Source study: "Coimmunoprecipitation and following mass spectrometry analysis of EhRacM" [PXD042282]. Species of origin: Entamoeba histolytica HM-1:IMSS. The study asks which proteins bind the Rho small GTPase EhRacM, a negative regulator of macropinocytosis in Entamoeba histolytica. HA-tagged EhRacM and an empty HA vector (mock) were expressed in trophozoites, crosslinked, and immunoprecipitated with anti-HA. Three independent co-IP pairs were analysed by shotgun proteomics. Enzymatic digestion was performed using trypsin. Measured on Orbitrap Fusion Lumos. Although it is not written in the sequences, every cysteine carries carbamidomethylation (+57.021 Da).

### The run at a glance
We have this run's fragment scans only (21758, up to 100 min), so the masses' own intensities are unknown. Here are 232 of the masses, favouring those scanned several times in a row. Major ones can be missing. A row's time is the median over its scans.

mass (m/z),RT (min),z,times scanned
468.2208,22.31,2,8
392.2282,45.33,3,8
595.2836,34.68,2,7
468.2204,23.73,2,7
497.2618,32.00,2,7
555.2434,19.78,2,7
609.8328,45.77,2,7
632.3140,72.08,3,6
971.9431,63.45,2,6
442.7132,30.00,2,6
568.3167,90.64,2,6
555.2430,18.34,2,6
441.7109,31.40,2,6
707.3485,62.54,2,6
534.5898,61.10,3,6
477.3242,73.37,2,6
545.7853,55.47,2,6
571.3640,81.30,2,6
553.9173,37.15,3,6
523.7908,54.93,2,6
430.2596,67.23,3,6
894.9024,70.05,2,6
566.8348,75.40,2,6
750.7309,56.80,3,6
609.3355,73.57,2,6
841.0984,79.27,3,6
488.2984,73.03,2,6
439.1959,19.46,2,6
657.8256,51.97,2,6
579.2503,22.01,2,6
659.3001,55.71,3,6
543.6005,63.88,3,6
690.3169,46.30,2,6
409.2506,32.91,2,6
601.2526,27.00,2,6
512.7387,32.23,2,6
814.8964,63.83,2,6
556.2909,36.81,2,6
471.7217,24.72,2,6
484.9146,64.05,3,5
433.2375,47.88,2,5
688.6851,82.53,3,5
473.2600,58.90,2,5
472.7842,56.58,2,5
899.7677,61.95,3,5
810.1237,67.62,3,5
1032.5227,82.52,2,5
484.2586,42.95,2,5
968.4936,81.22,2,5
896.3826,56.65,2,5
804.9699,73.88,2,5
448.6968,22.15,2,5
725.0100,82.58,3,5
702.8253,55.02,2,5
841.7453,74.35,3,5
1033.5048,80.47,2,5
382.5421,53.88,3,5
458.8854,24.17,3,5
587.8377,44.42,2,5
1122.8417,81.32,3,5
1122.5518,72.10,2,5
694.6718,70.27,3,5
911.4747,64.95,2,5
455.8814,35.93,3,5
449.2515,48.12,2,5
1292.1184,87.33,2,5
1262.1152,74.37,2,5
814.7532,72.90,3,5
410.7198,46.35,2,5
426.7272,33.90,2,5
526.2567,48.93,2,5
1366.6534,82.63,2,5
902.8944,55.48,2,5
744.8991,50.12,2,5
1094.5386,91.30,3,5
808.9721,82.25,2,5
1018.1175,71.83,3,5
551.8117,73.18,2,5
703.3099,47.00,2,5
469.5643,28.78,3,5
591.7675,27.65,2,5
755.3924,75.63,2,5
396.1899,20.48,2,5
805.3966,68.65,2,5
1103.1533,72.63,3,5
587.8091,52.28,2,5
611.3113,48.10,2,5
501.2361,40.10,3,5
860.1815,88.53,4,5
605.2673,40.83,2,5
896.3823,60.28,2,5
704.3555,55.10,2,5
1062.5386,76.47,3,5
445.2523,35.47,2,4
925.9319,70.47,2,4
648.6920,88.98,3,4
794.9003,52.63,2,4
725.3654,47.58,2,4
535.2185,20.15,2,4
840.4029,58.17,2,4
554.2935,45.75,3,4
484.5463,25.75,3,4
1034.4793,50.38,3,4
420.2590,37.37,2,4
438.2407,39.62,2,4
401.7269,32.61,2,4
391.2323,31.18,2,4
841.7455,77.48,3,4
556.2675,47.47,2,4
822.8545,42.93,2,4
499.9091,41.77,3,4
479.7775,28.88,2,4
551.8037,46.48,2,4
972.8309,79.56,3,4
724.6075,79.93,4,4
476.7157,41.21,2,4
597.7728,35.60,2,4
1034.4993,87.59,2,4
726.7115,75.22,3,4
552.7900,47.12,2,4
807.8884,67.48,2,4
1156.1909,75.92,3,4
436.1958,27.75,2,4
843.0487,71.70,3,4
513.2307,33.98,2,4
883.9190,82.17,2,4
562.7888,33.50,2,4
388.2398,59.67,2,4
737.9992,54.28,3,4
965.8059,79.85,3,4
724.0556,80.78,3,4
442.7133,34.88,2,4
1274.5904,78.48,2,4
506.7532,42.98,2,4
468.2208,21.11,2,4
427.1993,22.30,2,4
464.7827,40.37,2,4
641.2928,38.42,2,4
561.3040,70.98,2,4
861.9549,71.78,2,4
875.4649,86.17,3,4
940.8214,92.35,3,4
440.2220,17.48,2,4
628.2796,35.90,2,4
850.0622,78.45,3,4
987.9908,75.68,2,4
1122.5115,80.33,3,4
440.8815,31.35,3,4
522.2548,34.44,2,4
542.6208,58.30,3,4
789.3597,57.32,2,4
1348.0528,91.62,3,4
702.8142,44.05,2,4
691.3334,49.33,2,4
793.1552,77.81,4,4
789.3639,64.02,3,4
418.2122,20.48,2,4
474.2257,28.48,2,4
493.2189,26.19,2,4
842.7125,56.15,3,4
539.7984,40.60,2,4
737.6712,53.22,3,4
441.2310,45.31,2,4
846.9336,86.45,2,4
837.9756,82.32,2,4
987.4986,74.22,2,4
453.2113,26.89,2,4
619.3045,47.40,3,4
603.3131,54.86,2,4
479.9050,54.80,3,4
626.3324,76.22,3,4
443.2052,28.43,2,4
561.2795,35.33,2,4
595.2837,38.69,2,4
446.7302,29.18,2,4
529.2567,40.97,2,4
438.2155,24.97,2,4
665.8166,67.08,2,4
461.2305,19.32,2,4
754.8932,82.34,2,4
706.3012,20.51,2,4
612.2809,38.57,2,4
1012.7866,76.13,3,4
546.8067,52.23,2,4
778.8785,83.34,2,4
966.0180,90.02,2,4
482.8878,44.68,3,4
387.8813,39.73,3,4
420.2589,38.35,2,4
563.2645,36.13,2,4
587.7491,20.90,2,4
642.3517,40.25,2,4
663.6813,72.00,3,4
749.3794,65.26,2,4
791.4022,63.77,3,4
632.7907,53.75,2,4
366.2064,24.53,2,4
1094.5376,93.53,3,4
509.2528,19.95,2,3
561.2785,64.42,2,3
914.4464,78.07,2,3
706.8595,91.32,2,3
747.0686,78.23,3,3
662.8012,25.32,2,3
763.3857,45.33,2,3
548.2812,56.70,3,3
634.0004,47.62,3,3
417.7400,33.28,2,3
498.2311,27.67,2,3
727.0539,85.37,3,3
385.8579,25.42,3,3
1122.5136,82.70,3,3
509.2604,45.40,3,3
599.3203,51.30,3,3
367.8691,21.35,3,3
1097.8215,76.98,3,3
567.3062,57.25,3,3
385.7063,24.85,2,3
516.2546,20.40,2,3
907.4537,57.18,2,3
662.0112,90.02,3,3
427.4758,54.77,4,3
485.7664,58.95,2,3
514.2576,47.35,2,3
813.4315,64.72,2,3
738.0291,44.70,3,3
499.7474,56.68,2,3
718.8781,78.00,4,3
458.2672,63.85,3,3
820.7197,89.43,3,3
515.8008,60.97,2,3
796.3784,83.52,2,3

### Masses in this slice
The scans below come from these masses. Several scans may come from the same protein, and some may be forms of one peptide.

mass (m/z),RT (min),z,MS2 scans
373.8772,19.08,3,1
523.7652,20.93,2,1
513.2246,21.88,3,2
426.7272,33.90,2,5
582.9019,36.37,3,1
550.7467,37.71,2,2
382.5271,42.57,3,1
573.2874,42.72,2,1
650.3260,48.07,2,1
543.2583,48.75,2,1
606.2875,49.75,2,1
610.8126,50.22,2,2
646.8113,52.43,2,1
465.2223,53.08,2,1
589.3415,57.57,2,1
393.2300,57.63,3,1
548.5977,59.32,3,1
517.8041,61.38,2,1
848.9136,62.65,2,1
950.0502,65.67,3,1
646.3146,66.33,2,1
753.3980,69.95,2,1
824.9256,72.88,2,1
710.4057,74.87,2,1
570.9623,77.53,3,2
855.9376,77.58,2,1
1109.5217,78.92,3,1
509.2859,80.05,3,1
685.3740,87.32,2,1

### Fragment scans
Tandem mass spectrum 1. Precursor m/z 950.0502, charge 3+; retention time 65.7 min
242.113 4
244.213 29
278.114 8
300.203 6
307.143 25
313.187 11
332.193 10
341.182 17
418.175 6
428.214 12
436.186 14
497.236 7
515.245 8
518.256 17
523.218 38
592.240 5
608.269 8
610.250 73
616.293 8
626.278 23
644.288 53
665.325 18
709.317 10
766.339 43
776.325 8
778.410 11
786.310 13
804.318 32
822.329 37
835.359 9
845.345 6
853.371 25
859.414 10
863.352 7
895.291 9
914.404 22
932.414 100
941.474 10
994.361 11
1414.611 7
Potential peptides:
  M(+15.99)TCQDENVYNYDDDQYLFGEGQK: highly likely, 90%
Source protein: Uncharacterized protein (EHI_104740, C4LZ82)
Assignments:
242.113 4 n/a
244.213 29 n/a
278.114 8 n/a
300.203 6 n/a
307.143 25 n/a
313.187 11 n/a
332.193 10 y3+
341.182 17 n/a
418.175 6 n/a
428.214 12 n/a
436.186 14 n/a
497.236 7 n/a
515.245 8 n/a
518.256 17 y5+
523.218 38 n/a
592.240 5 n/a
608.269 8 n/a
610.250 73 n/a
616.293 8 n/a
626.278 23 n/a
644.288 53 n/a
665.325 18 y6+
709.317 10 n/a
766.339 43 n/a
776.325 8 n/a
778.410 11 y7+
786.310 13 n/a
804.318 32 n/a
822.329 37 n/a
835.359 9 n/a
845.345 6 n/a
853.371 25 n/a
859.414 10 n/a
863.352 7 n/a
895.291 9 b7+
914.404 22 n/a
932.414 100 n/a
941.474 10 y8+
994.361 11 b8+
1414.611 7 y12+

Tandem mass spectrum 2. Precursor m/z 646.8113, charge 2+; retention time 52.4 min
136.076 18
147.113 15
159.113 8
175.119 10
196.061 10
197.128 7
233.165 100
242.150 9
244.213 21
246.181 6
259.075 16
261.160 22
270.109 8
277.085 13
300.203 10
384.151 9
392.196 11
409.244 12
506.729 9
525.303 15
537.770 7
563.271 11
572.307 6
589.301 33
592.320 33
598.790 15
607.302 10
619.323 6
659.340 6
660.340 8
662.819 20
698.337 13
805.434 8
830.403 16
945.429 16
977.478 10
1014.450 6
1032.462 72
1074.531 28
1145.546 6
Potential peptides:
  FLSN(+0.98)GNSYYVK: almost certain, 99%
Source protein: Uncharacterized protein (EHI_104740, C4LZ82)
Assignments:
136.076 18 Y immonium
147.113 15 y1+
159.113 8 n/a
175.119 10 n/a
196.061 10 n/a
197.128 7 n/a
233.165 100 a2+
242.150 9 n/a
244.213 21 n/a
246.181 6 y2+
259.075 16 n/a
261.160 22 b2+
270.109 8 n/a
277.085 13 n/a
300.203 10 n/a
384.151 9 n/a
392.196 11 n/a
409.244 12 y3+
506.729 9 n/a
525.303 15 n/a
537.770 7 n/a
563.271 11 n/a
572.307 6 y4+
589.301 33 n/a
592.320 33 n/a
598.790 15 n/a
607.302 10 n/a
619.323 6 n/a
659.340 6 y5+
660.340 8 n/a
662.819 20 n/a
698.337 13 n/a
805.434 8 n/a
830.403 16 y7+
945.429 16 y8+
977.478 10 n/a
1014.450 6 y9-H2O+
1032.462 72 y9+
1074.531 28 n/a
1145.546 6 y10+

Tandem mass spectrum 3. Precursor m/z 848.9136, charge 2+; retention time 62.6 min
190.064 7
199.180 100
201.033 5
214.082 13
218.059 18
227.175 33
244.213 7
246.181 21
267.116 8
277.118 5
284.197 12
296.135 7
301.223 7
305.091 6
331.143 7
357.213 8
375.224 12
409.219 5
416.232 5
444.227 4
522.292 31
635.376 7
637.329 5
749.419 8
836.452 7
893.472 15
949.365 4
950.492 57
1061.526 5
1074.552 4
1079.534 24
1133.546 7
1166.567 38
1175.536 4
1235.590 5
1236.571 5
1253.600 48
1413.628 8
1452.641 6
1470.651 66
Potential peptides:
  LIGCSSEGGSNIFEVK: almost certain, 99%
Source protein: aspartate--tRNA ligase (EHI_175050, C4LZN0)
Assignments:
190.064 7 internal-GC-CO
199.180 100 a2+
201.033 5 n/a
214.082 13 n/a
218.059 18 internal-GC
227.175 33 b2+
244.213 7 n/a
246.181 21 y2+
267.116 8 n/a
277.118 5 internal-FE
284.197 12 b3+
296.135 7 n/a
301.223 7 n/a
305.091 6 internal-GCS
331.143 7 internal-IGC
357.213 8 y3-H2O+
375.224 12 y3+
409.219 5 n/a
416.232 5 a4+
444.227 4 b4+
522.292 31 y4+
635.376 7 y5+
637.329 5 n/a
749.419 8 y6+
836.452 7 y7+
893.472 15 y8+
949.365 4 n/a
950.492 57 y9+
1061.526 5 y10-H2O+
1074.552 4 n/a
1079.534 24 y10+
1133.546 7 n/a
1166.567 38 y11+
1175.536 4 b12+
1235.590 5 y12-H2O+
1236.571 5 y12-NH3+
1253.600 48 y12+
1413.628 8 y13+
1452.641 6 y14-H2O+
1470.651 66 y14+

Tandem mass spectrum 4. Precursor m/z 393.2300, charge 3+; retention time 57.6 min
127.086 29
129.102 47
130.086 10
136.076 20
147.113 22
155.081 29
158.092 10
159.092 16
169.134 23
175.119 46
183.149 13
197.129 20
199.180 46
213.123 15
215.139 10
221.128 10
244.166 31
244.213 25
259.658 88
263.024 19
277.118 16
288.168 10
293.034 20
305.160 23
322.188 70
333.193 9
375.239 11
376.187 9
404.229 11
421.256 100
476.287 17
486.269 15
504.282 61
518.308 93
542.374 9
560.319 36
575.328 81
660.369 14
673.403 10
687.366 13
Potential peptides:
  KVFEVGPVFR: almost certain, 99%
Source protein: aspartate--tRNA ligase (EHI_175050, C4LZN0)
Assignments:
127.086 29 internal-GP-CO
129.102 47 n/a
130.086 10 n/a
136.076 20 n/a
147.113 22 n/a
155.081 29 internal-GP
158.092 10 y1-NH3+
159.092 16 n/a
169.134 23 internal-PV-CO
175.119 46 y1+
183.149 13 n/a
197.129 20 internal-PV
199.180 46 n/a
213.123 15 n/a
215.139 10 n/a
221.128 10 n/a
244.166 31 n/a
244.213 25 n/a
259.658 88 y4++
263.024 19 n/a
277.118 16 internal-FE
288.168 10 y5++
293.034 20 n/a
305.160 23 y2-NH3+
322.188 70 y2+
333.193 9 n/a
375.239 11 b3+
376.187 9 internal-VFE
404.229 11 y3-NH3+
421.256 100 y3+
476.287 17 a4+
486.269 15 b4-H2O+
504.282 61 b4+
518.308 93 y4+
542.374 9 n/a
560.319 36 n/a
575.328 81 y5+
660.369 14 b6+
673.403 10 n/a
687.366 13 n/a

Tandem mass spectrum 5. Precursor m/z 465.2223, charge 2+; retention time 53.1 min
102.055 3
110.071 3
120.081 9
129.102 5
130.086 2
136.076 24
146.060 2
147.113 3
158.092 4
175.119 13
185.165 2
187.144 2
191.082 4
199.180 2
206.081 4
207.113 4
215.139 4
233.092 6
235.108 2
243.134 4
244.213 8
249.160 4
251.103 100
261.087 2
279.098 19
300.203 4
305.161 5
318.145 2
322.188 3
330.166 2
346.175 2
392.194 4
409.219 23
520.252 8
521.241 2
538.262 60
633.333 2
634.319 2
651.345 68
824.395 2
Potential peptides:
  DYIESFR: almost certain, 99%
Source protein: aspartate--tRNA ligase (EHI_175050, C4LZN0)
Assignments:
102.055 3 E immonium
110.071 3 n/a
120.081 9 F immonium
129.102 5 n/a
130.086 2 n/a
136.076 24 Y immonium
146.060 2 n/a
147.113 3 n/a
158.092 4 y1-NH3+
175.119 13 y1+
185.165 2 n/a
187.144 2 n/a
191.082 4 n/a
199.180 2 n/a
206.081 4 n/a
207.113 4 internal-SF-CO
215.139 4 internal-IE-CO
233.092 6 n/a
235.108 2 internal-SF
243.134 4 internal-IE
244.213 8 n/a
249.160 4 n/a
251.103 100 a2+
261.087 2 b2-H2O+
279.098 19 b2+
300.203 4 n/a
305.161 5 y2-NH3+
318.145 2 n/a
322.188 3 y2+
330.166 2 internal-IES
346.175 2 n/a
392.194 4 y3-NH3+
409.219 23 y3+
520.252 8 y4-H2O+
521.241 2 y4-NH3+
538.262 60 y4+
633.333 2 y5-H2O+
634.319 2 y5-NH3+
651.345 68 y5+
824.395 2 n/a

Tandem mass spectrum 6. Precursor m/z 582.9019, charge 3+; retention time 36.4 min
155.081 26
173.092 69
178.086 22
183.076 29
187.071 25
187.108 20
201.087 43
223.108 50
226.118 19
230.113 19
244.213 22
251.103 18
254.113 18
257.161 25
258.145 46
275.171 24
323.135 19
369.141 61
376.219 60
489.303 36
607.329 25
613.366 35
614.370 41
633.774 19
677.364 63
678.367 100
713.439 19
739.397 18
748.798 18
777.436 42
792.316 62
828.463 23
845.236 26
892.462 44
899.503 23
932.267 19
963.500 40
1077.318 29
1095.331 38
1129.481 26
Potential peptides:
  YSDDHCDDSYLTQK: almost certain, 99%
Source protein: Uncharacterized protein (EHI_104740, C4LZ82)
Assignments:
155.081 26 n/a
173.092 69 n/a
178.086 22 n/a
183.076 29 n/a
187.071 25 n/a
187.108 20 n/a
201.087 43 n/a
223.108 50 a2+
226.118 19 n/a
230.113 19 n/a
244.213 22 n/a
251.103 18 b2+
254.113 18 n/a
257.161 25 y2-H2O+
258.145 46 y2-NH3+
275.171 24 y2+
323.135 19 n/a
369.141 61 n/a
376.219 60 y3+
489.303 36 y4+
607.329 25 n/a
613.366 35 n/a
614.370 41 n/a
633.774 19 y10++
677.364 63 n/a
678.367 100 n/a
713.439 19 n/a
739.397 18 y6+
748.798 18 y12++
777.436 42 n/a
792.316 62 y13++
828.463 23 n/a
845.236 26 n/a
892.462 44 n/a
899.503 23 n/a
932.267 19 n/a
963.500 40 n/a
1077.318 29 b9-H2O+
1095.331 38 b9+
1129.481 26 y9+

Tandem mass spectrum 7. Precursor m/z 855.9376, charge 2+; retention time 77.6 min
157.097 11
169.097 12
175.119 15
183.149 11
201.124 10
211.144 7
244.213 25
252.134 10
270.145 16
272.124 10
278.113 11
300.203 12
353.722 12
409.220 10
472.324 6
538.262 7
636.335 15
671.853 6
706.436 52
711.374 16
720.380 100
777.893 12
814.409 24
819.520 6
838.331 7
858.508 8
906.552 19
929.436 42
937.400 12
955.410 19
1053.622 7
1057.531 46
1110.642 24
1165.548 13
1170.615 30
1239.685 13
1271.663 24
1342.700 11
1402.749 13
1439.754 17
Compared with scan 5, this peptide measures about 781.43 Da heavier. The peaks in common include scan 5's y1+, y3+ and y4+.
Potential peptides:
  GVDPATLKDYIESFR: almost certain, 99%
Source protein: aspartate--tRNA ligase (EHI_175050, C4LZN0)
Assignments:
157.097 11 b2+
169.097 12 internal-PA
175.119 15 y1+
183.149 11 n/a
201.124 10 n/a
211.144 7 n/a
244.213 25 n/a
252.134 10 internal-PAT-H2O
270.145 16 internal-PAT
272.124 10 b3+
278.113 11 n/a
300.203 12 n/a
353.722 12 n/a
409.220 10 y3+
472.324 6 n/a
538.262 7 y4+
636.335 15 y10++
671.853 6 y11++
706.436 52 n/a
711.374 16 y12-H2O++
720.380 100 y12++
777.893 12 y13++
814.409 24 y6+
819.520 6 n/a
838.331 7 n/a
858.508 8 n/a
906.552 19 n/a
929.436 42 y7+
937.400 12 n/a
955.410 19 n/a
1053.622 7 n/a
1057.531 46 y8+
1110.642 24 n/a
1165.548 13 n/a
1170.615 30 y9+
1239.685 13 n/a
1271.663 24 y10+
1342.700 11 y11+
1402.749 13 n/a
1439.754 17 y12+

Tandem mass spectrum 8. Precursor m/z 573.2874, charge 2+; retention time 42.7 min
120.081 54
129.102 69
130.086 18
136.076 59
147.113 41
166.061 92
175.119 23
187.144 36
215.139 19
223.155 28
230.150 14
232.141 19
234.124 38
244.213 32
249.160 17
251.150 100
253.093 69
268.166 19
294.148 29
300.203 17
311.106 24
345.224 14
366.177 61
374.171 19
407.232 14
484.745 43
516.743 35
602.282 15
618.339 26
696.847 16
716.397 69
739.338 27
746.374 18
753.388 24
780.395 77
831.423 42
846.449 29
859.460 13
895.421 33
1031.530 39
Potential peptides:
  IHDPEFLM(+15.99)K: almost certain, 99%
Source protein: aspartate--tRNA ligase (EHI_175050, C4LZN0)
Assignments:
120.081 54 F immonium
129.102 69 y1-H2O+
130.086 18 y1-NH3+
136.076 59 n/a
147.113 41 y1+
166.061 92 n/a
175.119 23 n/a
187.144 36 n/a
215.139 19 n/a
223.155 28 a2+
230.150 14 y2-CH4SO+
232.141 19 n/a
234.124 38 n/a
244.213 32 n/a
249.160 17 n/a
251.150 100 b2+
253.093 69 n/a
268.166 19 n/a
294.148 29 y2+
300.203 17 n/a
311.106 24 n/a
345.224 14 n/a
366.177 61 b3+
374.171 19 internal-PEF
407.232 14 y3+
484.745 43 y8-CH4SO++
516.743 35 y8++
602.282 15 n/a
618.339 26 n/a
696.847 16 n/a
716.397 69 y6-CH4SO+
739.338 27 b6+
746.374 18 n/a
753.388 24 n/a
780.395 77 y6+
831.423 42 y7-CH4SO+
846.449 29 n/a
859.460 13 n/a
895.421 33 y7+
1031.530 39 n/a

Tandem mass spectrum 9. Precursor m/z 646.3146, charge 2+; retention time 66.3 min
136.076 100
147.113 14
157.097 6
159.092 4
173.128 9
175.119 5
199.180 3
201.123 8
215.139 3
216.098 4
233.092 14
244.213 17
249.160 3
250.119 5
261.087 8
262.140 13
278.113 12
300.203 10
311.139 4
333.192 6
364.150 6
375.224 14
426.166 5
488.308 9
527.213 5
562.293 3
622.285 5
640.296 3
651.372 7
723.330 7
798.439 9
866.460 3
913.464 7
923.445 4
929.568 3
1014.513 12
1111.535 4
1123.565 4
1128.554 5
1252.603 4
Potential peptides:
  YNTDFYILDK: almost certain, 99%
Source protein: aspartate--tRNA ligase (EHI_175050, C4LZN0)
Assignments:
136.076 100 Y immonium
147.113 14 y1+
157.097 6 n/a
159.092 4 n/a
173.128 9 n/a
175.119 5 n/a
199.180 3 n/a
201.123 8 n/a
215.139 3 n/a
216.098 4 internal-NT
233.092 14 n/a
244.213 17 n/a
249.160 3 n/a
250.119 5 a2+
261.087 8 b2-NH3+
262.140 13 y2+
278.113 12 b2+
300.203 10 n/a
311.139 4 internal-FY
333.192 6 n/a
364.150 6 internal-TDF
375.224 14 y3+
426.166 5 internal-DFY
488.308 9 y4+
527.213 5 internal-TDFY
562.293 3 n/a
622.285 5 n/a
640.296 3 n/a
651.372 7 y5+
723.330 7 n/a
798.439 9 y6+
866.460 3 n/a
913.464 7 y7+
923.445 4 n/a
929.568 3 n/a
1014.513 12 y8+
1111.535 4 y9-NH3+
1123.565 4 n/a
1128.554 5 y9+
1252.603 4 n/a

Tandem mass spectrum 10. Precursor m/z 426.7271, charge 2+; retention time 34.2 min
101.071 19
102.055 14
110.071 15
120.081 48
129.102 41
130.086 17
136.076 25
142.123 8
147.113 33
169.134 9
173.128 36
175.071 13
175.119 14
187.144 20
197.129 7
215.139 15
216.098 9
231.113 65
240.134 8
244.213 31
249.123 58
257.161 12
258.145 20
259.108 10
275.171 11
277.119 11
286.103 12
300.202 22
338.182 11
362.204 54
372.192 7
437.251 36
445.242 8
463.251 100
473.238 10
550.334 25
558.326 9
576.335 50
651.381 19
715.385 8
Potential peptides:
  EFLTSQK: almost certain, 99%
Source protein: aspartate--tRNA ligase (EHI_175050, C4LZN0)
Assignments:
101.071 19 Q immonium
102.055 14 a1+
110.071 15 n/a
120.081 48 F immonium
129.102 41 y1-H2O+
130.086 17 y1-NH3+
136.076 25 n/a
142.123 8 n/a
147.113 33 y1+
169.134 9 n/a
173.128 36 n/a
175.071 13 n/a
175.119 14 n/a
187.144 20 internal-LT-CO
197.129 7 internal-LT-H2O
215.139 15 internal-LT
216.098 9 internal-SQ
231.113 65 n/a
240.134 8 n/a
244.213 31 n/a
249.123 58 a2+
257.161 12 y2-H2O+
258.145 20 y2-NH3+
259.108 10 b2-H2O+
275.171 11 y2+
277.119 11 b2+
286.103 12 n/a
300.202 22 n/a
338.182 11 n/a
362.204 54 y3+
372.192 7 b3-H2O+
437.251 36 n/a
445.242 8 y4-H2O+
463.251 100 y4+
473.238 10 b4-H2O+
550.334 25 n/a
558.326 9 y5-H2O+
576.335 50 y5+
651.381 19 n/a
715.385 8 n/a

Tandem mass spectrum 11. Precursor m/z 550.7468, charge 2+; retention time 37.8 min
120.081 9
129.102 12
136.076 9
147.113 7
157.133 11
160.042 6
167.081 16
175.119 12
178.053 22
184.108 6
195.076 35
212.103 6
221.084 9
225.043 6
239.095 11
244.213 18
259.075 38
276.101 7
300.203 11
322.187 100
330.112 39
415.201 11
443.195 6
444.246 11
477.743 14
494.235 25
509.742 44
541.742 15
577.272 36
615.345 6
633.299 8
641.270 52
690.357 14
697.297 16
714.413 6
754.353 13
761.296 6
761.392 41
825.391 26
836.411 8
Potential peptides:
  QM(+15.99)AIM(+15.99)GDFR: almost certain, 99%
Source protein: aspartate--tRNA ligase (EHI_175050, C4LZN0)
Assignments:
120.081 9 F immonium
129.102 12 n/a
136.076 9 n/a
147.113 7 n/a
157.133 11 n/a
160.042 6 n/a
167.081 16 n/a
175.119 12 y1+
178.053 22 n/a
184.108 6 n/a
195.076 35 n/a
212.103 6 b2-CH4SO+
221.084 9 n/a
225.043 6 n/a
239.095 11 n/a
244.213 18 n/a
259.075 38 b2-NH3+
276.101 7 b2+
300.203 11 n/a
322.187 100 y2+
330.112 39 b3-NH3+
415.201 11 n/a
443.195 6 b4-NH3+
444.246 11 n/a
477.743 14 n/a
494.235 25 y4+
509.742 44 n/a
541.742 15 p-H2O++
577.272 36 y5-CH4SO+
615.345 6 n/a
633.299 8 n/a
641.270 52 y5+
690.357 14 y6-CH4SO+
697.297 16 n/a
714.413 6 n/a
754.353 13 y6+
761.296 6 b7-H2O+
761.392 41 y7-CH4SO+
825.391 26 y7+
836.411 8 n/a

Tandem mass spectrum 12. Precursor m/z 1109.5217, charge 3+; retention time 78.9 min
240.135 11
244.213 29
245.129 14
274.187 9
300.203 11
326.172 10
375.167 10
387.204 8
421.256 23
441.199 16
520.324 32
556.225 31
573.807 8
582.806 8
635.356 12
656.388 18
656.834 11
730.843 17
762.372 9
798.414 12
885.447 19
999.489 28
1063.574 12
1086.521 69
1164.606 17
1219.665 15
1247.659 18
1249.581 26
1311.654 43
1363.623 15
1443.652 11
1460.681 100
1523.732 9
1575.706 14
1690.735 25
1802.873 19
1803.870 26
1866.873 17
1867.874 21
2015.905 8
Potential peptides:
  FPAAIRPFYTM(+15.99)PDIDDPNYSNSYDVFVR: almost certain, 99%
Source protein: aspartate--tRNA ligase (EHI_175050, C4LZN0)
Assignments:
240.135 11 internal-PAA
244.213 29 n/a
245.129 14 b2+
274.187 9 y2+
300.203 11 n/a
326.172 10 internal-PDI
375.167 10 internal-PNY
387.204 8 b4+
421.256 23 y3+
441.199 16 internal-PDID
520.324 32 y4+
556.225 31 internal-PDIDD
573.807 8 b10-H2O++
582.806 8 n/a
635.356 12 y5+
656.388 18 b6+
656.834 11 n/a
730.843 17 y12++
762.372 9 b13++
798.414 12 y6+
885.447 19 y7+
999.489 28 y8+
1063.574 12 b9+
1086.521 69 y9+
1164.606 17 n/a
1219.665 15 n/a
1247.659 18 b11-CH4SO+
1249.581 26 y10+
1311.654 43 b11+
1363.623 15 y11+
1443.652 11 y12-NH3+
1460.681 100 y12+
1523.732 9 b13+
1575.706 14 y13+
1690.735 25 y14+
1802.873 19 b16-CH4SO+
1803.870 26 b16-CH4SO+ M+1
1866.873 17 b16+
1867.874 21 b16+ M+1
2015.905 8 y17+

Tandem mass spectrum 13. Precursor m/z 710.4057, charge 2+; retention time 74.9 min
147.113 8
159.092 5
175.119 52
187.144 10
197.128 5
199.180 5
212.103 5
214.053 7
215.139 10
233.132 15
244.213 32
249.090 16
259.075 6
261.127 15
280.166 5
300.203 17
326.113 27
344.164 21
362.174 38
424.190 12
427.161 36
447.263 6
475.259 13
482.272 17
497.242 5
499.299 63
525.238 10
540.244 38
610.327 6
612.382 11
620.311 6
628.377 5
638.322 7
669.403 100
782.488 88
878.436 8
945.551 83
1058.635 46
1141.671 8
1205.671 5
Potential peptides:
  ITM(+15.99)LYLGIPNIR: almost certain, 99%
Source protein: aspartate--tRNA ligase (EHI_175050, C4LZN0)
Assignments:
147.113 8 n/a
159.092 5 n/a
175.119 52 y1+
187.144 10 a2+
197.128 5 b2-H2O+
199.180 5 n/a
212.103 5 internal-PN
214.053 7 n/a
215.139 10 b2+
233.132 15 internal-M(+15.99)L-CO
244.213 32 n/a
249.090 16 internal-TM(+15.99)
259.075 6 n/a
261.127 15 internal-M(+15.99)L
280.166 5 n/a
300.203 17 n/a
326.113 27 n/a
344.164 21 b3-H2O+
362.174 38 b3+
424.190 12 internal-M(+15.99)LY
427.161 36 n/a
447.263 6 a4+
475.259 13 b4+
482.272 17 y4-NH3+
497.242 5 n/a
499.299 63 y4+
525.238 10 internal-TM(+15.99)LY
540.244 38 n/a
610.327 6 a5+
612.382 11 y5+
620.311 6 b5-H2O+
628.377 5 n/a
638.322 7 b5+
669.403 100 y6+
782.488 88 y7+
878.436 8 n/a
945.551 83 y8+
1058.635 46 y9+
1141.671 8 y10-CH4SO+
1205.671 5 y10+

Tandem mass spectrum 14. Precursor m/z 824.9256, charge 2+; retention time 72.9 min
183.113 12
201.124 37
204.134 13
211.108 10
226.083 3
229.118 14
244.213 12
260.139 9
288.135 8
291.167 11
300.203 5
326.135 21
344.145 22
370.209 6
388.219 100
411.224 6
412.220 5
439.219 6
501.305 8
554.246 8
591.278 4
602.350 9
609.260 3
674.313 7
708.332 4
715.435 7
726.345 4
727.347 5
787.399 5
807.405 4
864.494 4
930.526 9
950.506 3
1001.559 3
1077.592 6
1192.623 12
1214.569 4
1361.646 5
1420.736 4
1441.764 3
Potential peptides:
  EVDIDFSQITIPSGK: almost certain, 99%
Source protein: Uncharacterized protein (EHI_104740, C4LZ82)
Assignments:
183.113 12 n/a
201.124 37 a2+
204.134 13 y2+
211.108 10 b2-H2O+
226.083 3 n/a
229.118 14 b2+
244.213 12 n/a
260.139 9 n/a
288.135 8 n/a
291.167 11 y3+
300.203 5 n/a
326.135 21 b3-H2O+
344.145 22 b3+
370.209 6 y4-H2O+
388.219 100 y4+
411.224 6 n/a
412.220 5 n/a
439.219 6 b4-H2O+
501.305 8 y5+
554.246 8 b5-H2O+
591.278 4 n/a
602.350 9 y6+
609.260 3 n/a
674.313 7 n/a
708.332 4 n/a
715.435 7 y7+
726.345 4 n/a
727.347 5 n/a
787.399 5 n/a
807.405 4 n/a
864.494 4 n/a
930.526 9 y9+
950.506 3 n/a
1001.559 3 n/a
1077.592 6 y10+
1192.623 12 y11+
1214.569 4 n/a
1361.646 5 n/a
1420.736 4 y13+
1441.764 3 n/a

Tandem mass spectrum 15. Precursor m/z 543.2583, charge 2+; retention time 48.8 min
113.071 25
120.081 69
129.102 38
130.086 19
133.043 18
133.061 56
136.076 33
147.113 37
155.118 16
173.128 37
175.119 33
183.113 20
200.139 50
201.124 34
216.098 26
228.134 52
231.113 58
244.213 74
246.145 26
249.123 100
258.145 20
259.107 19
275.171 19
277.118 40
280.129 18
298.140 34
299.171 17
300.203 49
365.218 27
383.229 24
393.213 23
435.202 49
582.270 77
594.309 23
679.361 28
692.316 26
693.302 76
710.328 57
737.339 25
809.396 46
Potential peptides:
  EFVQFCQK: almost certain, 99%
Source protein: aspartate--tRNA ligase (EHI_175050, C4LZN0)
Assignments:
113.071 25 n/a
120.081 69 F immonium
129.102 38 y1-H2O+
130.086 19 y1-NH3+
133.043 18 C(cam) immonium
133.061 56 n/a
136.076 33 n/a
147.113 37 y1+
155.118 16 n/a
173.128 37 n/a
175.119 33 n/a
183.113 20 n/a
200.139 50 internal-VQ-CO
201.124 34 n/a
216.098 26 n/a
228.134 52 internal-VQ
231.113 58 n/a
244.213 74 n/a
246.145 26 n/a
249.123 100 a2+
258.145 20 y2-NH3+
259.107 19 b2-H2O+
275.171 19 y2+
277.118 40 b2+
280.129 18 n/a
298.140 34 n/a
299.171 17 n/a
300.203 49 n/a
365.218 27 n/a
383.229 24 n/a
393.213 23 n/a
435.202 49 y3+
582.270 77 y4+
594.309 23 n/a
679.361 28 n/a
692.316 26 n/a
693.302 76 y5-NH3+
710.328 57 y5+
737.339 25 n/a
809.396 46 y6+

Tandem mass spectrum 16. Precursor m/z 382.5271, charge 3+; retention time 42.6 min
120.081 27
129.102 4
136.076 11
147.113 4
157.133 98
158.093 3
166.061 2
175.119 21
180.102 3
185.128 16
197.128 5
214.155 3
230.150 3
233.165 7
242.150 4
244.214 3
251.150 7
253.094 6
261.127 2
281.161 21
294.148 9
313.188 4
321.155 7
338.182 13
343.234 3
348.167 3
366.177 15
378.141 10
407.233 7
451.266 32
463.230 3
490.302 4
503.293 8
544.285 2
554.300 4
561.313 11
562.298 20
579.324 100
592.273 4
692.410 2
Same neutral mass as scan 8, in a different charge state and at about the same time. Recurring here: scan 8's b2+, b3+, y1+, y2+ and y3+.
Potential peptides:
  IHDPEFLM(+15.99)K: almost certain, 99%
Source protein: aspartate--tRNA ligase (EHI_175050, C4LZN0)
Assignments:
120.081 27 F immonium
129.102 4 y1-H2O+
136.076 11 n/a
147.113 4 y1+
157.133 98 n/a
158.093 3 n/a
166.061 2 n/a
175.119 21 n/a
180.102 3 n/a
185.128 16 n/a
197.128 5 n/a
214.155 3 n/a
230.150 3 y2-CH4SO+
233.165 7 n/a
242.150 4 n/a
244.214 3 n/a
251.150 7 b2+
253.094 6 n/a
261.127 2 n/a
281.161 21 n/a
294.148 9 y2+
313.188 4 n/a
321.155 7 n/a
338.182 13 a3+
343.234 3 y3-CH4SO+
348.167 3 b3-H2O+
366.177 15 b3+
378.141 10 n/a
407.233 7 y3+
451.266 32 n/a
463.230 3 b4+
490.302 4 y4-CH4SO+
503.293 8 n/a
544.285 2 n/a
554.300 4 y4+
561.313 11 n/a
562.298 20 n/a
579.324 100 n/a
592.273 4 b5+
692.410 2 n/a

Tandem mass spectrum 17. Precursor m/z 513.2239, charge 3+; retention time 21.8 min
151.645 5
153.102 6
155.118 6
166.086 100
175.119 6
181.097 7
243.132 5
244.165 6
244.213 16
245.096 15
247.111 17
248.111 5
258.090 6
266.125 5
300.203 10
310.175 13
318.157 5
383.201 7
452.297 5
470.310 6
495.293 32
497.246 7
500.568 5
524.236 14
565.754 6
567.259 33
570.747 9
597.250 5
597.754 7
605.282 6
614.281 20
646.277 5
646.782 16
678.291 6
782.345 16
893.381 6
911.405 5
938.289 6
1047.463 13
Potential peptides:
  VM(+15.99)PM(+15.99)HQSQPCYK: almost certain, 99%
Source protein: aspartate--tRNA ligase (EHI_175050, C4LZN0)
Assignments:
151.645 5 n/a
153.102 6 n/a
155.118 6 n/a
166.086 100 n/a
175.119 6 n/a
181.097 7 n/a
243.132 5 n/a
244.165 6 n/a
244.213 16 n/a
245.096 15 n/a
247.111 17 b2+
248.111 5 n/a
258.090 6 n/a
266.125 5 n/a
300.203 10 n/a
310.175 13 y2+
318.157 5 n/a
383.201 7 n/a
452.297 5 n/a
470.310 6 n/a
495.293 32 n/a
497.246 7 n/a
500.568 5 n/a
524.236 14 y8++
565.754 6 y9-CH4SO++
567.259 33 y4+
570.747 9 n/a
597.250 5 n/a
597.754 7 y9++
605.282 6 n/a
614.281 20 y10-CH4SO++
646.277 5 y10++
646.782 16 n/a
678.291 6 y5-NH3+
782.345 16 y6+
893.381 6 y7-NH3+
911.405 5 n/a
938.289 6 n/a
1047.463 13 y8+

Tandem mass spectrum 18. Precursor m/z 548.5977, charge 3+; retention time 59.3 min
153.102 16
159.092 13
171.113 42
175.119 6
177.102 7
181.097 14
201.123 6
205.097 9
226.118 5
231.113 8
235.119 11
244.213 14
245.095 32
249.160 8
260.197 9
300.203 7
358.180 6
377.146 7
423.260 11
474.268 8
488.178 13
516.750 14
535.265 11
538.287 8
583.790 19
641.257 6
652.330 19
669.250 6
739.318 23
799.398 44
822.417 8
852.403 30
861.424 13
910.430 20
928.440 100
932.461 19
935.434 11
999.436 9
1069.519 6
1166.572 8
Potential peptides:
  FGSWPHAGCGIGLER: almost certain, 99%
Source protein: aspartate--tRNA ligase (EHI_175050, C4LZN0)
Assignments:
153.102 16 n/a
159.092 13 W immonium
171.113 42 n/a
175.119 6 y1+
177.102 7 a2+
181.097 14 n/a
201.123 6 n/a
205.097 9 b2+
226.118 5 n/a
231.113 8 n/a
235.119 11 n/a
244.213 14 n/a
245.095 32 n/a
249.160 8 n/a
260.197 9 n/a
300.203 7 n/a
358.180 6 n/a
377.146 7 n/a
423.260 11 n/a
474.268 8 y4+
488.178 13 n/a
516.750 14 n/a
535.265 11 y10++
538.287 8 n/a
583.790 19 y11++
641.257 6 n/a
652.330 19 n/a
669.250 6 n/a
739.318 23 n/a
799.398 44 n/a
822.417 8 n/a
852.403 30 n/a
861.424 13 y8+
910.430 20 n/a
928.440 100 n/a
932.461 19 y9+
935.434 11 n/a
999.436 9 n/a
1069.519 6 y10+
1166.572 8 y11+

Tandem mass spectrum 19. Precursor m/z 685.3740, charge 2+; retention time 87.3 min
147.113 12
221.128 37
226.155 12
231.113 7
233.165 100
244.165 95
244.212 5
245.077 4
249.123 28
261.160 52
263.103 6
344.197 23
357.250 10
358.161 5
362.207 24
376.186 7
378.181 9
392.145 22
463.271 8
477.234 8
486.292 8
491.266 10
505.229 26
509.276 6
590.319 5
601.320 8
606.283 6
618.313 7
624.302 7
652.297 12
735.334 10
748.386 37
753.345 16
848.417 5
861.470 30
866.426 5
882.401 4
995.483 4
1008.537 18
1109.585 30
Potential peptides:
  LFTFIFDEIPK: almost certain, 99%
Source protein: aspartate--tRNA ligase (EHI_175050, C4LZN0)
Assignments:
147.113 12 y1+
221.128 37 internal-FT-CO
226.155 12 y2-H2O+
231.113 7 internal-FT-H2O
233.165 100 a2+
244.165 95 y2+
244.212 5 n/a
245.077 4 internal-DE
249.123 28 internal-FT
261.160 52 b2+
263.103 6 internal-FD
344.197 23 b3-H2O+
357.250 10 y3+
358.161 5 internal-DEI
362.207 24 b3+
376.186 7 internal-IFD
378.181 9 n/a
392.145 22 internal-FDE
463.271 8 n/a
477.234 8 n/a
486.292 8 y4+
491.266 10 b4-H2O+
505.229 26 internal-IFDE
509.276 6 b4+
590.319 5 n/a
601.320 8 y5+
606.283 6 n/a
618.313 7 n/a
624.302 7 n/a
652.297 12 n/a
735.334 10 n/a
748.386 37 y6+
753.345 16 n/a
848.417 5 n/a
861.470 30 y7+
866.426 5 n/a
882.401 4 n/a
995.483 4 b8-H2O+
1008.537 18 y8+
1109.585 30 y9+

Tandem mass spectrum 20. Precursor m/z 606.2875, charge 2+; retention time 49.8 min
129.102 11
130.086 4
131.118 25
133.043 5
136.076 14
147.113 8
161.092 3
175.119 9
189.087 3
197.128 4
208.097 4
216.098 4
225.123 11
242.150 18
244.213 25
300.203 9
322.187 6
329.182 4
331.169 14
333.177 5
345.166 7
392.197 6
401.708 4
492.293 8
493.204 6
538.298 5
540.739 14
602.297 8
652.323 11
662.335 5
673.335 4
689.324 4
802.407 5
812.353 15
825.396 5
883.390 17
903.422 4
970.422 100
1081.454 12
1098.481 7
Potential peptides:
  IQSACCGLFR: almost certain, 99%
Source protein: aspartate--tRNA ligase (EHI_175050, C4LZN0)
Assignments:
129.102 11 n/a
130.086 4 n/a
131.118 25 n/a
133.043 5 C(cam) immonium
136.076 14 n/a
147.113 8 n/a
161.092 3 n/a
175.119 9 y1+
189.087 3 n/a
197.128 4 n/a
208.097 4 n/a
216.098 4 internal-QS
225.123 11 b2-NH3+
242.150 18 b2+
244.213 25 n/a
300.203 9 n/a
322.187 6 y2+
329.182 4 b3+
331.169 14 n/a
333.177 5 n/a
345.166 7 n/a
392.197 6 n/a
401.708 4 n/a
492.293 8 y4+
493.204 6 n/a
538.298 5 n/a
540.739 14 y9-H2O++
602.297 8 n/a
652.323 11 y5+
662.335 5 n/a
673.335 4 n/a
689.324 4 n/a
802.407 5 n/a
812.353 15 y6+
825.396 5 n/a
883.390 17 y7+
903.422 4 n/a
970.422 100 y8+
1081.454 12 y9-NH3+
1098.481 7 y9+

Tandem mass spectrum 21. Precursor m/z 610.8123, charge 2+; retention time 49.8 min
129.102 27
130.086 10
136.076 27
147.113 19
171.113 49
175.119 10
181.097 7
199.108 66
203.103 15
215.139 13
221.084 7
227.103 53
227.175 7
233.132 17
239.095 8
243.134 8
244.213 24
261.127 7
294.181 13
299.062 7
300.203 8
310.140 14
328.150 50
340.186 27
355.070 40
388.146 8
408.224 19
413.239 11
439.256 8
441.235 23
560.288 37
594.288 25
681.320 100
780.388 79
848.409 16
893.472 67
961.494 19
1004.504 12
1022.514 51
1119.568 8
Potential peptides:
  TPELVSGENFK: almost certain, 99%
Source protein: aspartate--tRNA ligase (EHI_175050, C4LZN0)
Assignments:
129.102 27 y1-H2O+
130.086 10 y1-NH3+
136.076 27 n/a
147.113 19 y1+
171.113 49 a2+
175.119 10 n/a
181.097 7 b2-H2O+
199.108 66 b2+
203.103 15 n/a
215.139 13 internal-EL-CO
221.084 7 n/a
227.103 53 internal-PE
227.175 7 n/a
233.132 17 n/a
239.095 8 n/a
243.134 8 internal-EL
244.213 24 n/a
261.127 7 n/a
294.181 13 y2+
299.062 7 n/a
300.203 8 n/a
310.140 14 b3-H2O+
328.150 50 b3+
340.186 27 internal-PEL
355.070 40 n/a
388.146 8 internal-SGEN
408.224 19 y3+
413.239 11 a4+
439.256 8 internal-PELV
441.235 23 b4+
560.288 37 y10++
594.288 25 y5+
681.320 100 y6+
780.388 79 y7+
848.409 16 n/a
893.472 67 y8+
961.494 19 n/a
1004.504 12 y9-H2O+
1022.514 51 y9+
1119.568 8 y10+

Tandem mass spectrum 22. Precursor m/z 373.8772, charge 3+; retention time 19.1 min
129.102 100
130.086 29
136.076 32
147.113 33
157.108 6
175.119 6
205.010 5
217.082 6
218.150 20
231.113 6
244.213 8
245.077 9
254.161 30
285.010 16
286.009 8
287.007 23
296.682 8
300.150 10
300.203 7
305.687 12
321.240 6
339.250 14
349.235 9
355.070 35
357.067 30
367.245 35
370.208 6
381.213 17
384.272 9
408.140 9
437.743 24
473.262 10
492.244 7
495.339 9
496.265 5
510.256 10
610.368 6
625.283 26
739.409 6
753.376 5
Potential peptides:
  RPLKDEYAK: almost certain, 99%
Source protein: aspartate--tRNA ligase (EHI_175050, C4LZN0)
Assignments:
129.102 100 y1-H2O+
130.086 29 y1-NH3+
136.076 32 Y immonium
147.113 33 y1+
157.108 6 n/a
175.119 6 b3-H2O++
205.010 5 n/a
217.082 6 internal-DE-CO
218.150 20 y2+
231.113 6 n/a
244.213 8 n/a
245.077 9 internal-DE
254.161 30 b2+
285.010 16 n/a
286.009 8 n/a
287.007 23 n/a
296.682 8 b5-H2O++
300.150 10 n/a
300.203 7 n/a
305.687 12 b5++
321.240 6 n/a
339.250 14 a3+
349.235 9 b3-H2O+
355.070 35 n/a
357.067 30 n/a
367.245 35 b3+
370.208 6 b6++
381.213 17 y3+
384.272 9 n/a
408.140 9 internal-DEY
437.743 24 n/a
473.262 10 n/a
492.244 7 y4-H2O+
495.339 9 b4+
496.265 5 n/a
510.256 10 y4+
610.368 6 b5+
625.283 26 y5+
739.409 6 b6+
753.376 5 y6+

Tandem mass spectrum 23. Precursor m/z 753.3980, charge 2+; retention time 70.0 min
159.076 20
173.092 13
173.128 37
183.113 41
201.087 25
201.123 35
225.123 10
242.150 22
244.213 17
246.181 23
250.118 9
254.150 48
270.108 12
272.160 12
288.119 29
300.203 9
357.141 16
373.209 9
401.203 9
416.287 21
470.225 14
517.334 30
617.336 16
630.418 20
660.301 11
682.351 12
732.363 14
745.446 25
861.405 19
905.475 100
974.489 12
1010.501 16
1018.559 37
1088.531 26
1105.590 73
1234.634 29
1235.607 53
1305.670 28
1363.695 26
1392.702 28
Potential peptides:
  ISAESICDITGIVK: almost certain, 99%
Source protein: aspartate--tRNA ligase (EHI_175050, C4LZN0)
Assignments:
159.076 20 internal-SA
173.092 13 internal-AE-CO
173.128 37 a2+
183.113 41 b2-H2O+
201.087 25 internal-AE
201.123 35 b2+
225.123 10 n/a
242.150 22 n/a
244.213 17 n/a
246.181 23 y2+
250.118 9 n/a
254.150 48 b3-H2O+
270.108 12 internal-SAE-H2O
272.160 12 b3+
288.119 29 internal-SAE
300.203 9 n/a
357.141 16 n/a
373.209 9 a4+
401.203 9 b4+
416.287 21 y4+
470.225 14 b5-H2O+
517.334 30 y5+
617.336 16 n/a
630.418 20 y6+
660.301 11 n/a
682.351 12 n/a
732.363 14 n/a
745.446 25 y7+
861.405 19 n/a
905.475 100 y8+
974.489 12 n/a
1010.501 16 n/a
1018.559 37 y9+
1088.531 26 n/a
1105.590 73 y10+
1234.634 29 y11+
1235.607 53 n/a
1305.670 28 y12+
1363.695 26 n/a
1392.702 28 y13+
Another precursor seems to contribute: IQAELDEVKFNLEDVTNQR/3 at m/z 754.39, with 242.15: b2+, 617.34: y5+, 732.36: y6+, 861.41: y7+, 974.49: y8+, 1088.53: y9+, 1235.61: y10+, 1363.70: y11+

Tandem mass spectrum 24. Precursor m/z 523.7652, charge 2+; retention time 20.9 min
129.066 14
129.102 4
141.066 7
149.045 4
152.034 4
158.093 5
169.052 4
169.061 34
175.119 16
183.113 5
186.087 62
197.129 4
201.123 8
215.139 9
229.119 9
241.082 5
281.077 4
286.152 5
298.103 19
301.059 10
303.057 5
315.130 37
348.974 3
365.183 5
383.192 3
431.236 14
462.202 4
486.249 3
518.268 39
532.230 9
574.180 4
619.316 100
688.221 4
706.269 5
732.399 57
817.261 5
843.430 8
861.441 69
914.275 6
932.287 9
Potential peptides:
  GQEITSGAQR: almost certain, 99%
Source protein: aspartate--tRNA ligase (EHI_175050, C4LZN0)
Assignments:
129.066 14 internal-GA
129.102 4 n/a
141.066 7 n/a
149.045 4 n/a
152.034 4 n/a
158.093 5 a2+
169.052 4 n/a
169.061 34 b2-NH3+
175.119 16 y1+
183.113 5 n/a
186.087 62 b2+
197.129 4 internal-IT-H2O
201.123 8 n/a
215.139 9 internal-IT
229.119 9 n/a
241.082 5 n/a
281.077 4 n/a
286.152 5 y2-NH3+
298.103 19 b3-NH3+
301.059 10 n/a
303.057 5 n/a
315.130 37 b3+
348.974 3 n/a
365.183 5 n/a
383.192 3 n/a
431.236 14 y4+
462.202 4 n/a
486.249 3 y9-H2O++
518.268 39 y5+
532.230 9 n/a
574.180 4 n/a
619.316 100 y6+
688.221 4 n/a
706.269 5 n/a
732.399 57 y7+
817.261 5 n/a
843.430 8 y8-H2O+
861.441 69 y8+
914.275 6 n/a
932.287 9 n/a

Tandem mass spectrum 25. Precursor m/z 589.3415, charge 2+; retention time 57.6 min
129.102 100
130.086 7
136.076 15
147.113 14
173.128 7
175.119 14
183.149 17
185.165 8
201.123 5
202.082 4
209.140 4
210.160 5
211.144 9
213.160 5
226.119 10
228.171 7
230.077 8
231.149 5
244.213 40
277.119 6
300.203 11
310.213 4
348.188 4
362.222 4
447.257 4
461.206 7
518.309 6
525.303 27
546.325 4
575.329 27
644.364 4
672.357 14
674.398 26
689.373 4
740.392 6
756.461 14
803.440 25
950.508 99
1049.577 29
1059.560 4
The same neutral mass as scan 4, in a different charge state and at about the same time. Recurring here: that scan's y1+, y4+ and y5+.
Potential peptides:
  KVFEVGPVFR: almost certain, 99%
Source protein: aspartate--tRNA ligase (EHI_175050, C4LZN0)
Assignments:
129.102 100 n/a
130.086 7 n/a
136.076 15 n/a
147.113 14 n/a
173.128 7 n/a
175.119 14 y1+
183.149 17 n/a
185.165 8 n/a
201.123 5 n/a
202.082 4 n/a
209.140 4 n/a
210.160 5 b2-H2O+
211.144 9 b2-NH3+
213.160 5 n/a
226.119 10 n/a
228.171 7 b2+
230.077 8 n/a
231.149 5 n/a
244.213 40 n/a
277.119 6 internal-FE
300.203 11 n/a
310.213 4 n/a
348.188 4 n/a
362.222 4 n/a
447.257 4 n/a
461.206 7 n/a
518.309 6 y4+
525.303 27 n/a
546.325 4 n/a
575.329 27 y5+
644.364 4 n/a
672.357 14 n/a
674.398 26 y6+
689.373 4 n/a
740.392 6 b7-NH3+
756.461 14 n/a
803.440 25 y7+
950.508 99 y8+
1049.577 29 y9+
1059.560 4 n/a
Another precursor seems to contribute: GHHIAGVPQIPLVVNSK/3 at m/z 589.34, with 147.11: y1+, 348.19: y3+, 447.26: y4+, 546.33: y5+, 672.36: b7+, 756.46: y7+

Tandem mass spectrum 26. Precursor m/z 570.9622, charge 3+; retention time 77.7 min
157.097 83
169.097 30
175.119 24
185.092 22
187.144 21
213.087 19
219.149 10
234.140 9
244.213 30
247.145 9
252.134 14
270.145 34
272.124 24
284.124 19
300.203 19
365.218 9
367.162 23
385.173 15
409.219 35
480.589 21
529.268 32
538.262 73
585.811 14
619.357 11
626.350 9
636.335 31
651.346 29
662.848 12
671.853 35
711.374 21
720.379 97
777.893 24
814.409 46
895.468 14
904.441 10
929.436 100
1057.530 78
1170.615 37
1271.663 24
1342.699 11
The same neutral mass as scan 7, at another charge and at about the same time. The peaks in common include that scan's y8+, y9+, y10+, y10++, y11+, y11++, y12++ and y13++.
Potential peptides:
  GVDPATLKDYIESFR: almost certain, 99%
Source protein: aspartate--tRNA ligase (EHI_175050, C4LZN0)
Assignments:
157.097 83 b2+
169.097 30 internal-PA
175.119 24 y1+
185.092 22 internal-DP-CO
187.144 21 n/a
213.087 19 internal-DP
219.149 10 n/a
234.140 9 n/a
244.213 30 n/a
247.145 9 n/a
252.134 14 internal-PAT-H2O
270.145 34 internal-PAT
272.124 24 b3+
284.124 19 internal-DPA
300.203 19 n/a
365.218 9 n/a
367.162 23 n/a
385.173 15 internal-DPAT
409.219 35 y3+
480.589 21 y12+++
529.268 32 y8++
538.262 73 y4+
585.811 14 y9++
619.357 11 n/a
626.350 9 internal-PATLKD
636.335 31 y10++
651.346 29 y5+
662.848 12 y11-H2O++
671.853 35 y11++
711.374 21 y12-H2O++
720.379 97 y12++
777.893 24 y13++
814.409 46 y6+
895.468 14 n/a
904.441 10 n/a
929.436 100 y7+
1057.530 78 y8+
1170.615 37 y9+
1271.663 24 y10+
1342.699 11 y11+

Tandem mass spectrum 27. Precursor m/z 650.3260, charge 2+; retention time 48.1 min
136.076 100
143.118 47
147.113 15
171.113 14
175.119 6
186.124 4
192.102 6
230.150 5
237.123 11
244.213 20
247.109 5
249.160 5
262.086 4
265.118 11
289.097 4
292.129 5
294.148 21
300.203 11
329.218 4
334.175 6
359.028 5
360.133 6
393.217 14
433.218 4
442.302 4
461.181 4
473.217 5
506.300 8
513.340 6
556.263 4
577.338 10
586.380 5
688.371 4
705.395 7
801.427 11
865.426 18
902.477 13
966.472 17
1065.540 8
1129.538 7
Potential peptides:
  GIYTCQALVM(+15.99)K: almost certain, 99%
Source protein: aspartate--tRNA ligase (EHI_175050, C4LZN0)
Assignments:
136.076 100 Y immonium
143.118 47 a2+
147.113 15 y1+
171.113 14 b2+
175.119 6 n/a
186.124 4 n/a
192.102 6 n/a
230.150 5 y2-CH4SO+
237.123 11 internal-YT-CO
244.213 20 n/a
247.109 5 internal-VM(+15.99)
249.160 5 n/a
262.086 4 internal-TC
265.118 11 internal-YT
289.097 4 internal-CQ
292.129 5 n/a
294.148 21 y2+
300.203 11 n/a
329.218 4 y3-CH4SO+
334.175 6 b3+
359.028 5 n/a
360.133 6 internal-CQA
393.217 14 y3+
433.218 4 y7++
442.302 4 y4-CH4SO+
461.181 4 internal-TCQA
473.217 5 internal-CQAL
506.300 8 y4+
513.340 6 y5-CH4SO+
556.263 4 y9-H2O++
577.338 10 y5+
586.380 5 n/a
688.371 4 y6-NH3+
705.395 7 y6+
801.427 11 y7-CH4SO+
865.426 18 y7+
902.477 13 y8-CH4SO+
966.472 17 y8+
1065.540 8 y9-CH4SO+
1129.538 7 y9+

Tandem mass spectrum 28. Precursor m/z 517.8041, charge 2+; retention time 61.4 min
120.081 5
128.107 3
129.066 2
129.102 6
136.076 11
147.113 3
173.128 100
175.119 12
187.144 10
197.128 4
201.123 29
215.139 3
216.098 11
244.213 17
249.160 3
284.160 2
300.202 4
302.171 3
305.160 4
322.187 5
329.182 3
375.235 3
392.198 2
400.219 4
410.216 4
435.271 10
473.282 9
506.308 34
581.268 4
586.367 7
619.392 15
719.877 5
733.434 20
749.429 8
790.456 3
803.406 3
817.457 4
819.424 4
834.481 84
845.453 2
Potential peptides:
  TVTNIAIFR: almost certain, 99%
Source protein: aspartate--tRNA ligase (EHI_175050, C4LZN0)
Assignments:
120.081 5 F immonium
128.107 3 n/a
129.066 2 n/a
129.102 6 n/a
136.076 11 n/a
147.113 3 n/a
173.128 100 a2+
175.119 12 y1+
187.144 10 n/a
197.128 4 n/a
201.123 29 b2+
215.139 3 n/a
216.098 11 internal-TN
244.213 17 n/a
249.160 3 n/a
284.160 2 b3-H2O+
300.202 4 n/a
302.171 3 b3+
305.160 4 y2-NH3+
322.187 5 y2+
329.182 3 internal-TNI
375.235 3 n/a
392.198 2 n/a
400.219 4 internal-TNIA
410.216 4 n/a
435.271 10 y3+
473.282 9 n/a
506.308 34 y4+
581.268 4 n/a
586.367 7 n/a
619.392 15 y5+
719.877 5 n/a
733.434 20 y6+
749.429 8 n/a
790.456 3 n/a
803.406 3 n/a
817.457 4 y7-NH3+
819.424 4 n/a
834.481 84 y7+
845.453 2 n/a

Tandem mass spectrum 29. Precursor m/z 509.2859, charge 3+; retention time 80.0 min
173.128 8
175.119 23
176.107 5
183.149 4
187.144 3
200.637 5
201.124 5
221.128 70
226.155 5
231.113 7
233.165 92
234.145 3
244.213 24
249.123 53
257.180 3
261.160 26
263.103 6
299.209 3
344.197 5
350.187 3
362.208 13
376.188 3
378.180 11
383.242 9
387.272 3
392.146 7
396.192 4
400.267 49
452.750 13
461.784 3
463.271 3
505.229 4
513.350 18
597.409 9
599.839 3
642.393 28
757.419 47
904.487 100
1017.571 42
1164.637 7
Relative to scan 19, this peptide measures about 156.10 Da heavier. The peaks in common include scan 19's b2+ and b3+. Moved by the same mass: scan 19's y2+ to 400.27 (y3+ here), y3+ to 513.35 (y4+ here), y4+ to 642.39 (y5+ here), y5+ to 757.42 (y6+ here), y6+ to 904.49 (y7+ here).
Potential peptides:
  LFTFIFDEIPKR: almost certain, 99%
Source protein: aspartate--tRNA ligase (EHI_175050, C4LZN0)
Assignments:
173.128 8 n/a
175.119 23 y1+
176.107 5 n/a
183.149 4 n/a
187.144 3 n/a
200.637 5 y3++
201.124 5 n/a
221.128 70 internal-FT-CO
226.155 5 internal-PK
231.113 7 internal-FT-H2O
233.165 92 a2+
234.145 3 n/a
244.213 24 n/a
249.123 53 internal-FT
257.180 3 y4++
261.160 26 b2+
263.103 6 internal-FD
299.209 3 n/a
344.197 5 b3-H2O+
350.187 3 n/a
362.208 13 b3+
376.188 3 internal-IFD
378.180 11 internal-FTF-H2O
383.242 9 y3-NH3+
387.272 3 n/a
392.146 7 internal-FDE
396.192 4 internal-FTF
400.267 49 y3+
452.750 13 y7++
461.784 3 n/a
463.271 3 n/a
505.229 4 internal-IFDE
513.350 18 y4+
597.409 9 n/a
599.839 3 n/a
642.393 28 y5+
757.419 47 y6+
904.487 100 y7+
1017.571 42 y8+
1164.637 7 y9+

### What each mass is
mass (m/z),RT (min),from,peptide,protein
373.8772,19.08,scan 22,RPLKDEYAK,aspartate--tRNA ligase (C4LZN0)
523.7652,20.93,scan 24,GQEITSGAQR,aspartate--tRNA ligase (C4LZN0)
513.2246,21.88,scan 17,VM(+15.99)PM(+15.99)HQSQPCYK,aspartate--tRNA ligase (C4LZN0)
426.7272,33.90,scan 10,EFLTSQK,aspartate--tRNA ligase (C4LZN0)
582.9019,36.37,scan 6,YSDDHCDDSYLTQK,Uncharacterized protein (C4LZ82)
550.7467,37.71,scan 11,QM(+15.99)AIM(+15.99)GDFR,aspartate--tRNA ligase (C4LZN0)
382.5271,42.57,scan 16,IHDPEFLM(+15.99)K,aspartate--tRNA ligase (C4LZN0)
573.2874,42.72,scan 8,IHDPEFLM(+15.99)K,aspartate--tRNA ligase (C4LZN0)
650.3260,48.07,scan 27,GIYTCQALVM(+15.99)K,aspartate--tRNA ligase (C4LZN0)
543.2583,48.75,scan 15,EFVQFCQK,aspartate--tRNA ligase (C4LZN0)
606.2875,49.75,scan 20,IQSACCGLFR,aspartate--tRNA ligase (C4LZN0)
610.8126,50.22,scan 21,TPELVSGENFK,aspartate--tRNA ligase (C4LZN0)
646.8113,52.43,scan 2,FLSN(+0.98)GNSYYVK,Uncharacterized protein (C4LZ82)
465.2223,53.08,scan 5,DYIESFR,aspartate--tRNA ligase (C4LZN0)
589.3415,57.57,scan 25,KVFEVGPVFR,aspartate--tRNA ligase (C4LZN0)
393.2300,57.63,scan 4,KVFEVGPVFR,aspartate--tRNA ligase (C4LZN0)
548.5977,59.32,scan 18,FGSWPHAGCGIGLER,aspartate--tRNA ligase (C4LZN0)
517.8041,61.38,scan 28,TVTNIAIFR,aspartate--tRNA ligase (C4LZN0)
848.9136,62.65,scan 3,LIGCSSEGGSNIFEVK,aspartate--tRNA ligase (C4LZN0)
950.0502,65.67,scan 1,M(+15.99)TCQDENVYNYDDDQYLFGEGQK,Uncharacterized protein (C4LZ82)
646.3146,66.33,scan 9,YNTDFYILDK,aspartate--tRNA ligase (C4LZN0)
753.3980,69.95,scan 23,ISAESICDITGIVK,aspartate--tRNA ligase (C4LZN0)
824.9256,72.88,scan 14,EVDIDFSQITIPSGK,Uncharacterized protein (C4LZ82)
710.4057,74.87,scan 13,ITM(+15.99)LYLGIPNIR,aspartate--tRNA ligase (C4LZN0)
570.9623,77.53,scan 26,GVDPATLKDYIESFR,aspartate--tRNA ligase (C4LZN0)
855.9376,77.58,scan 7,GVDPATLKDYIESFR,aspartate--tRNA ligase (C4LZN0)
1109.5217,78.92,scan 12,FPAAIRPFYTM(+15.99)PDIDDPNYSNSYDVFVR,aspartate--tRNA ligase (C4LZN0)
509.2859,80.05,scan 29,LFTFIFDEIPKR,aspartate--tRNA ligase (C4LZN0)
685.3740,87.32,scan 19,LFTFIFDEIPK,aspartate--tRNA ligase (C4LZN0)

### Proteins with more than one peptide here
- Scans 1, 2, 6 and 14: 4 peptides of Uncharacterized protein (EHI_104740, C4LZ82). These scans cover residues 45-55, 88-102 and 135-171 of its 194 residues.
- Scans 3, 4, 5, 7, 8, 9, 10, 11, 12, 13, 15, 16, 17, 18, 19, 20, 21, 22, 23, 24, 25, 26, 27, 28 and 29: 22 peptides of aspartate--tRNA ligase (EHI_175050, C4LZN0). These scans cover residues 19-41, 84-94, 101-122, 196-204, 233-258, 267-282, 299-317, 353-364, 427-483 and 489-530 of its 544 residues.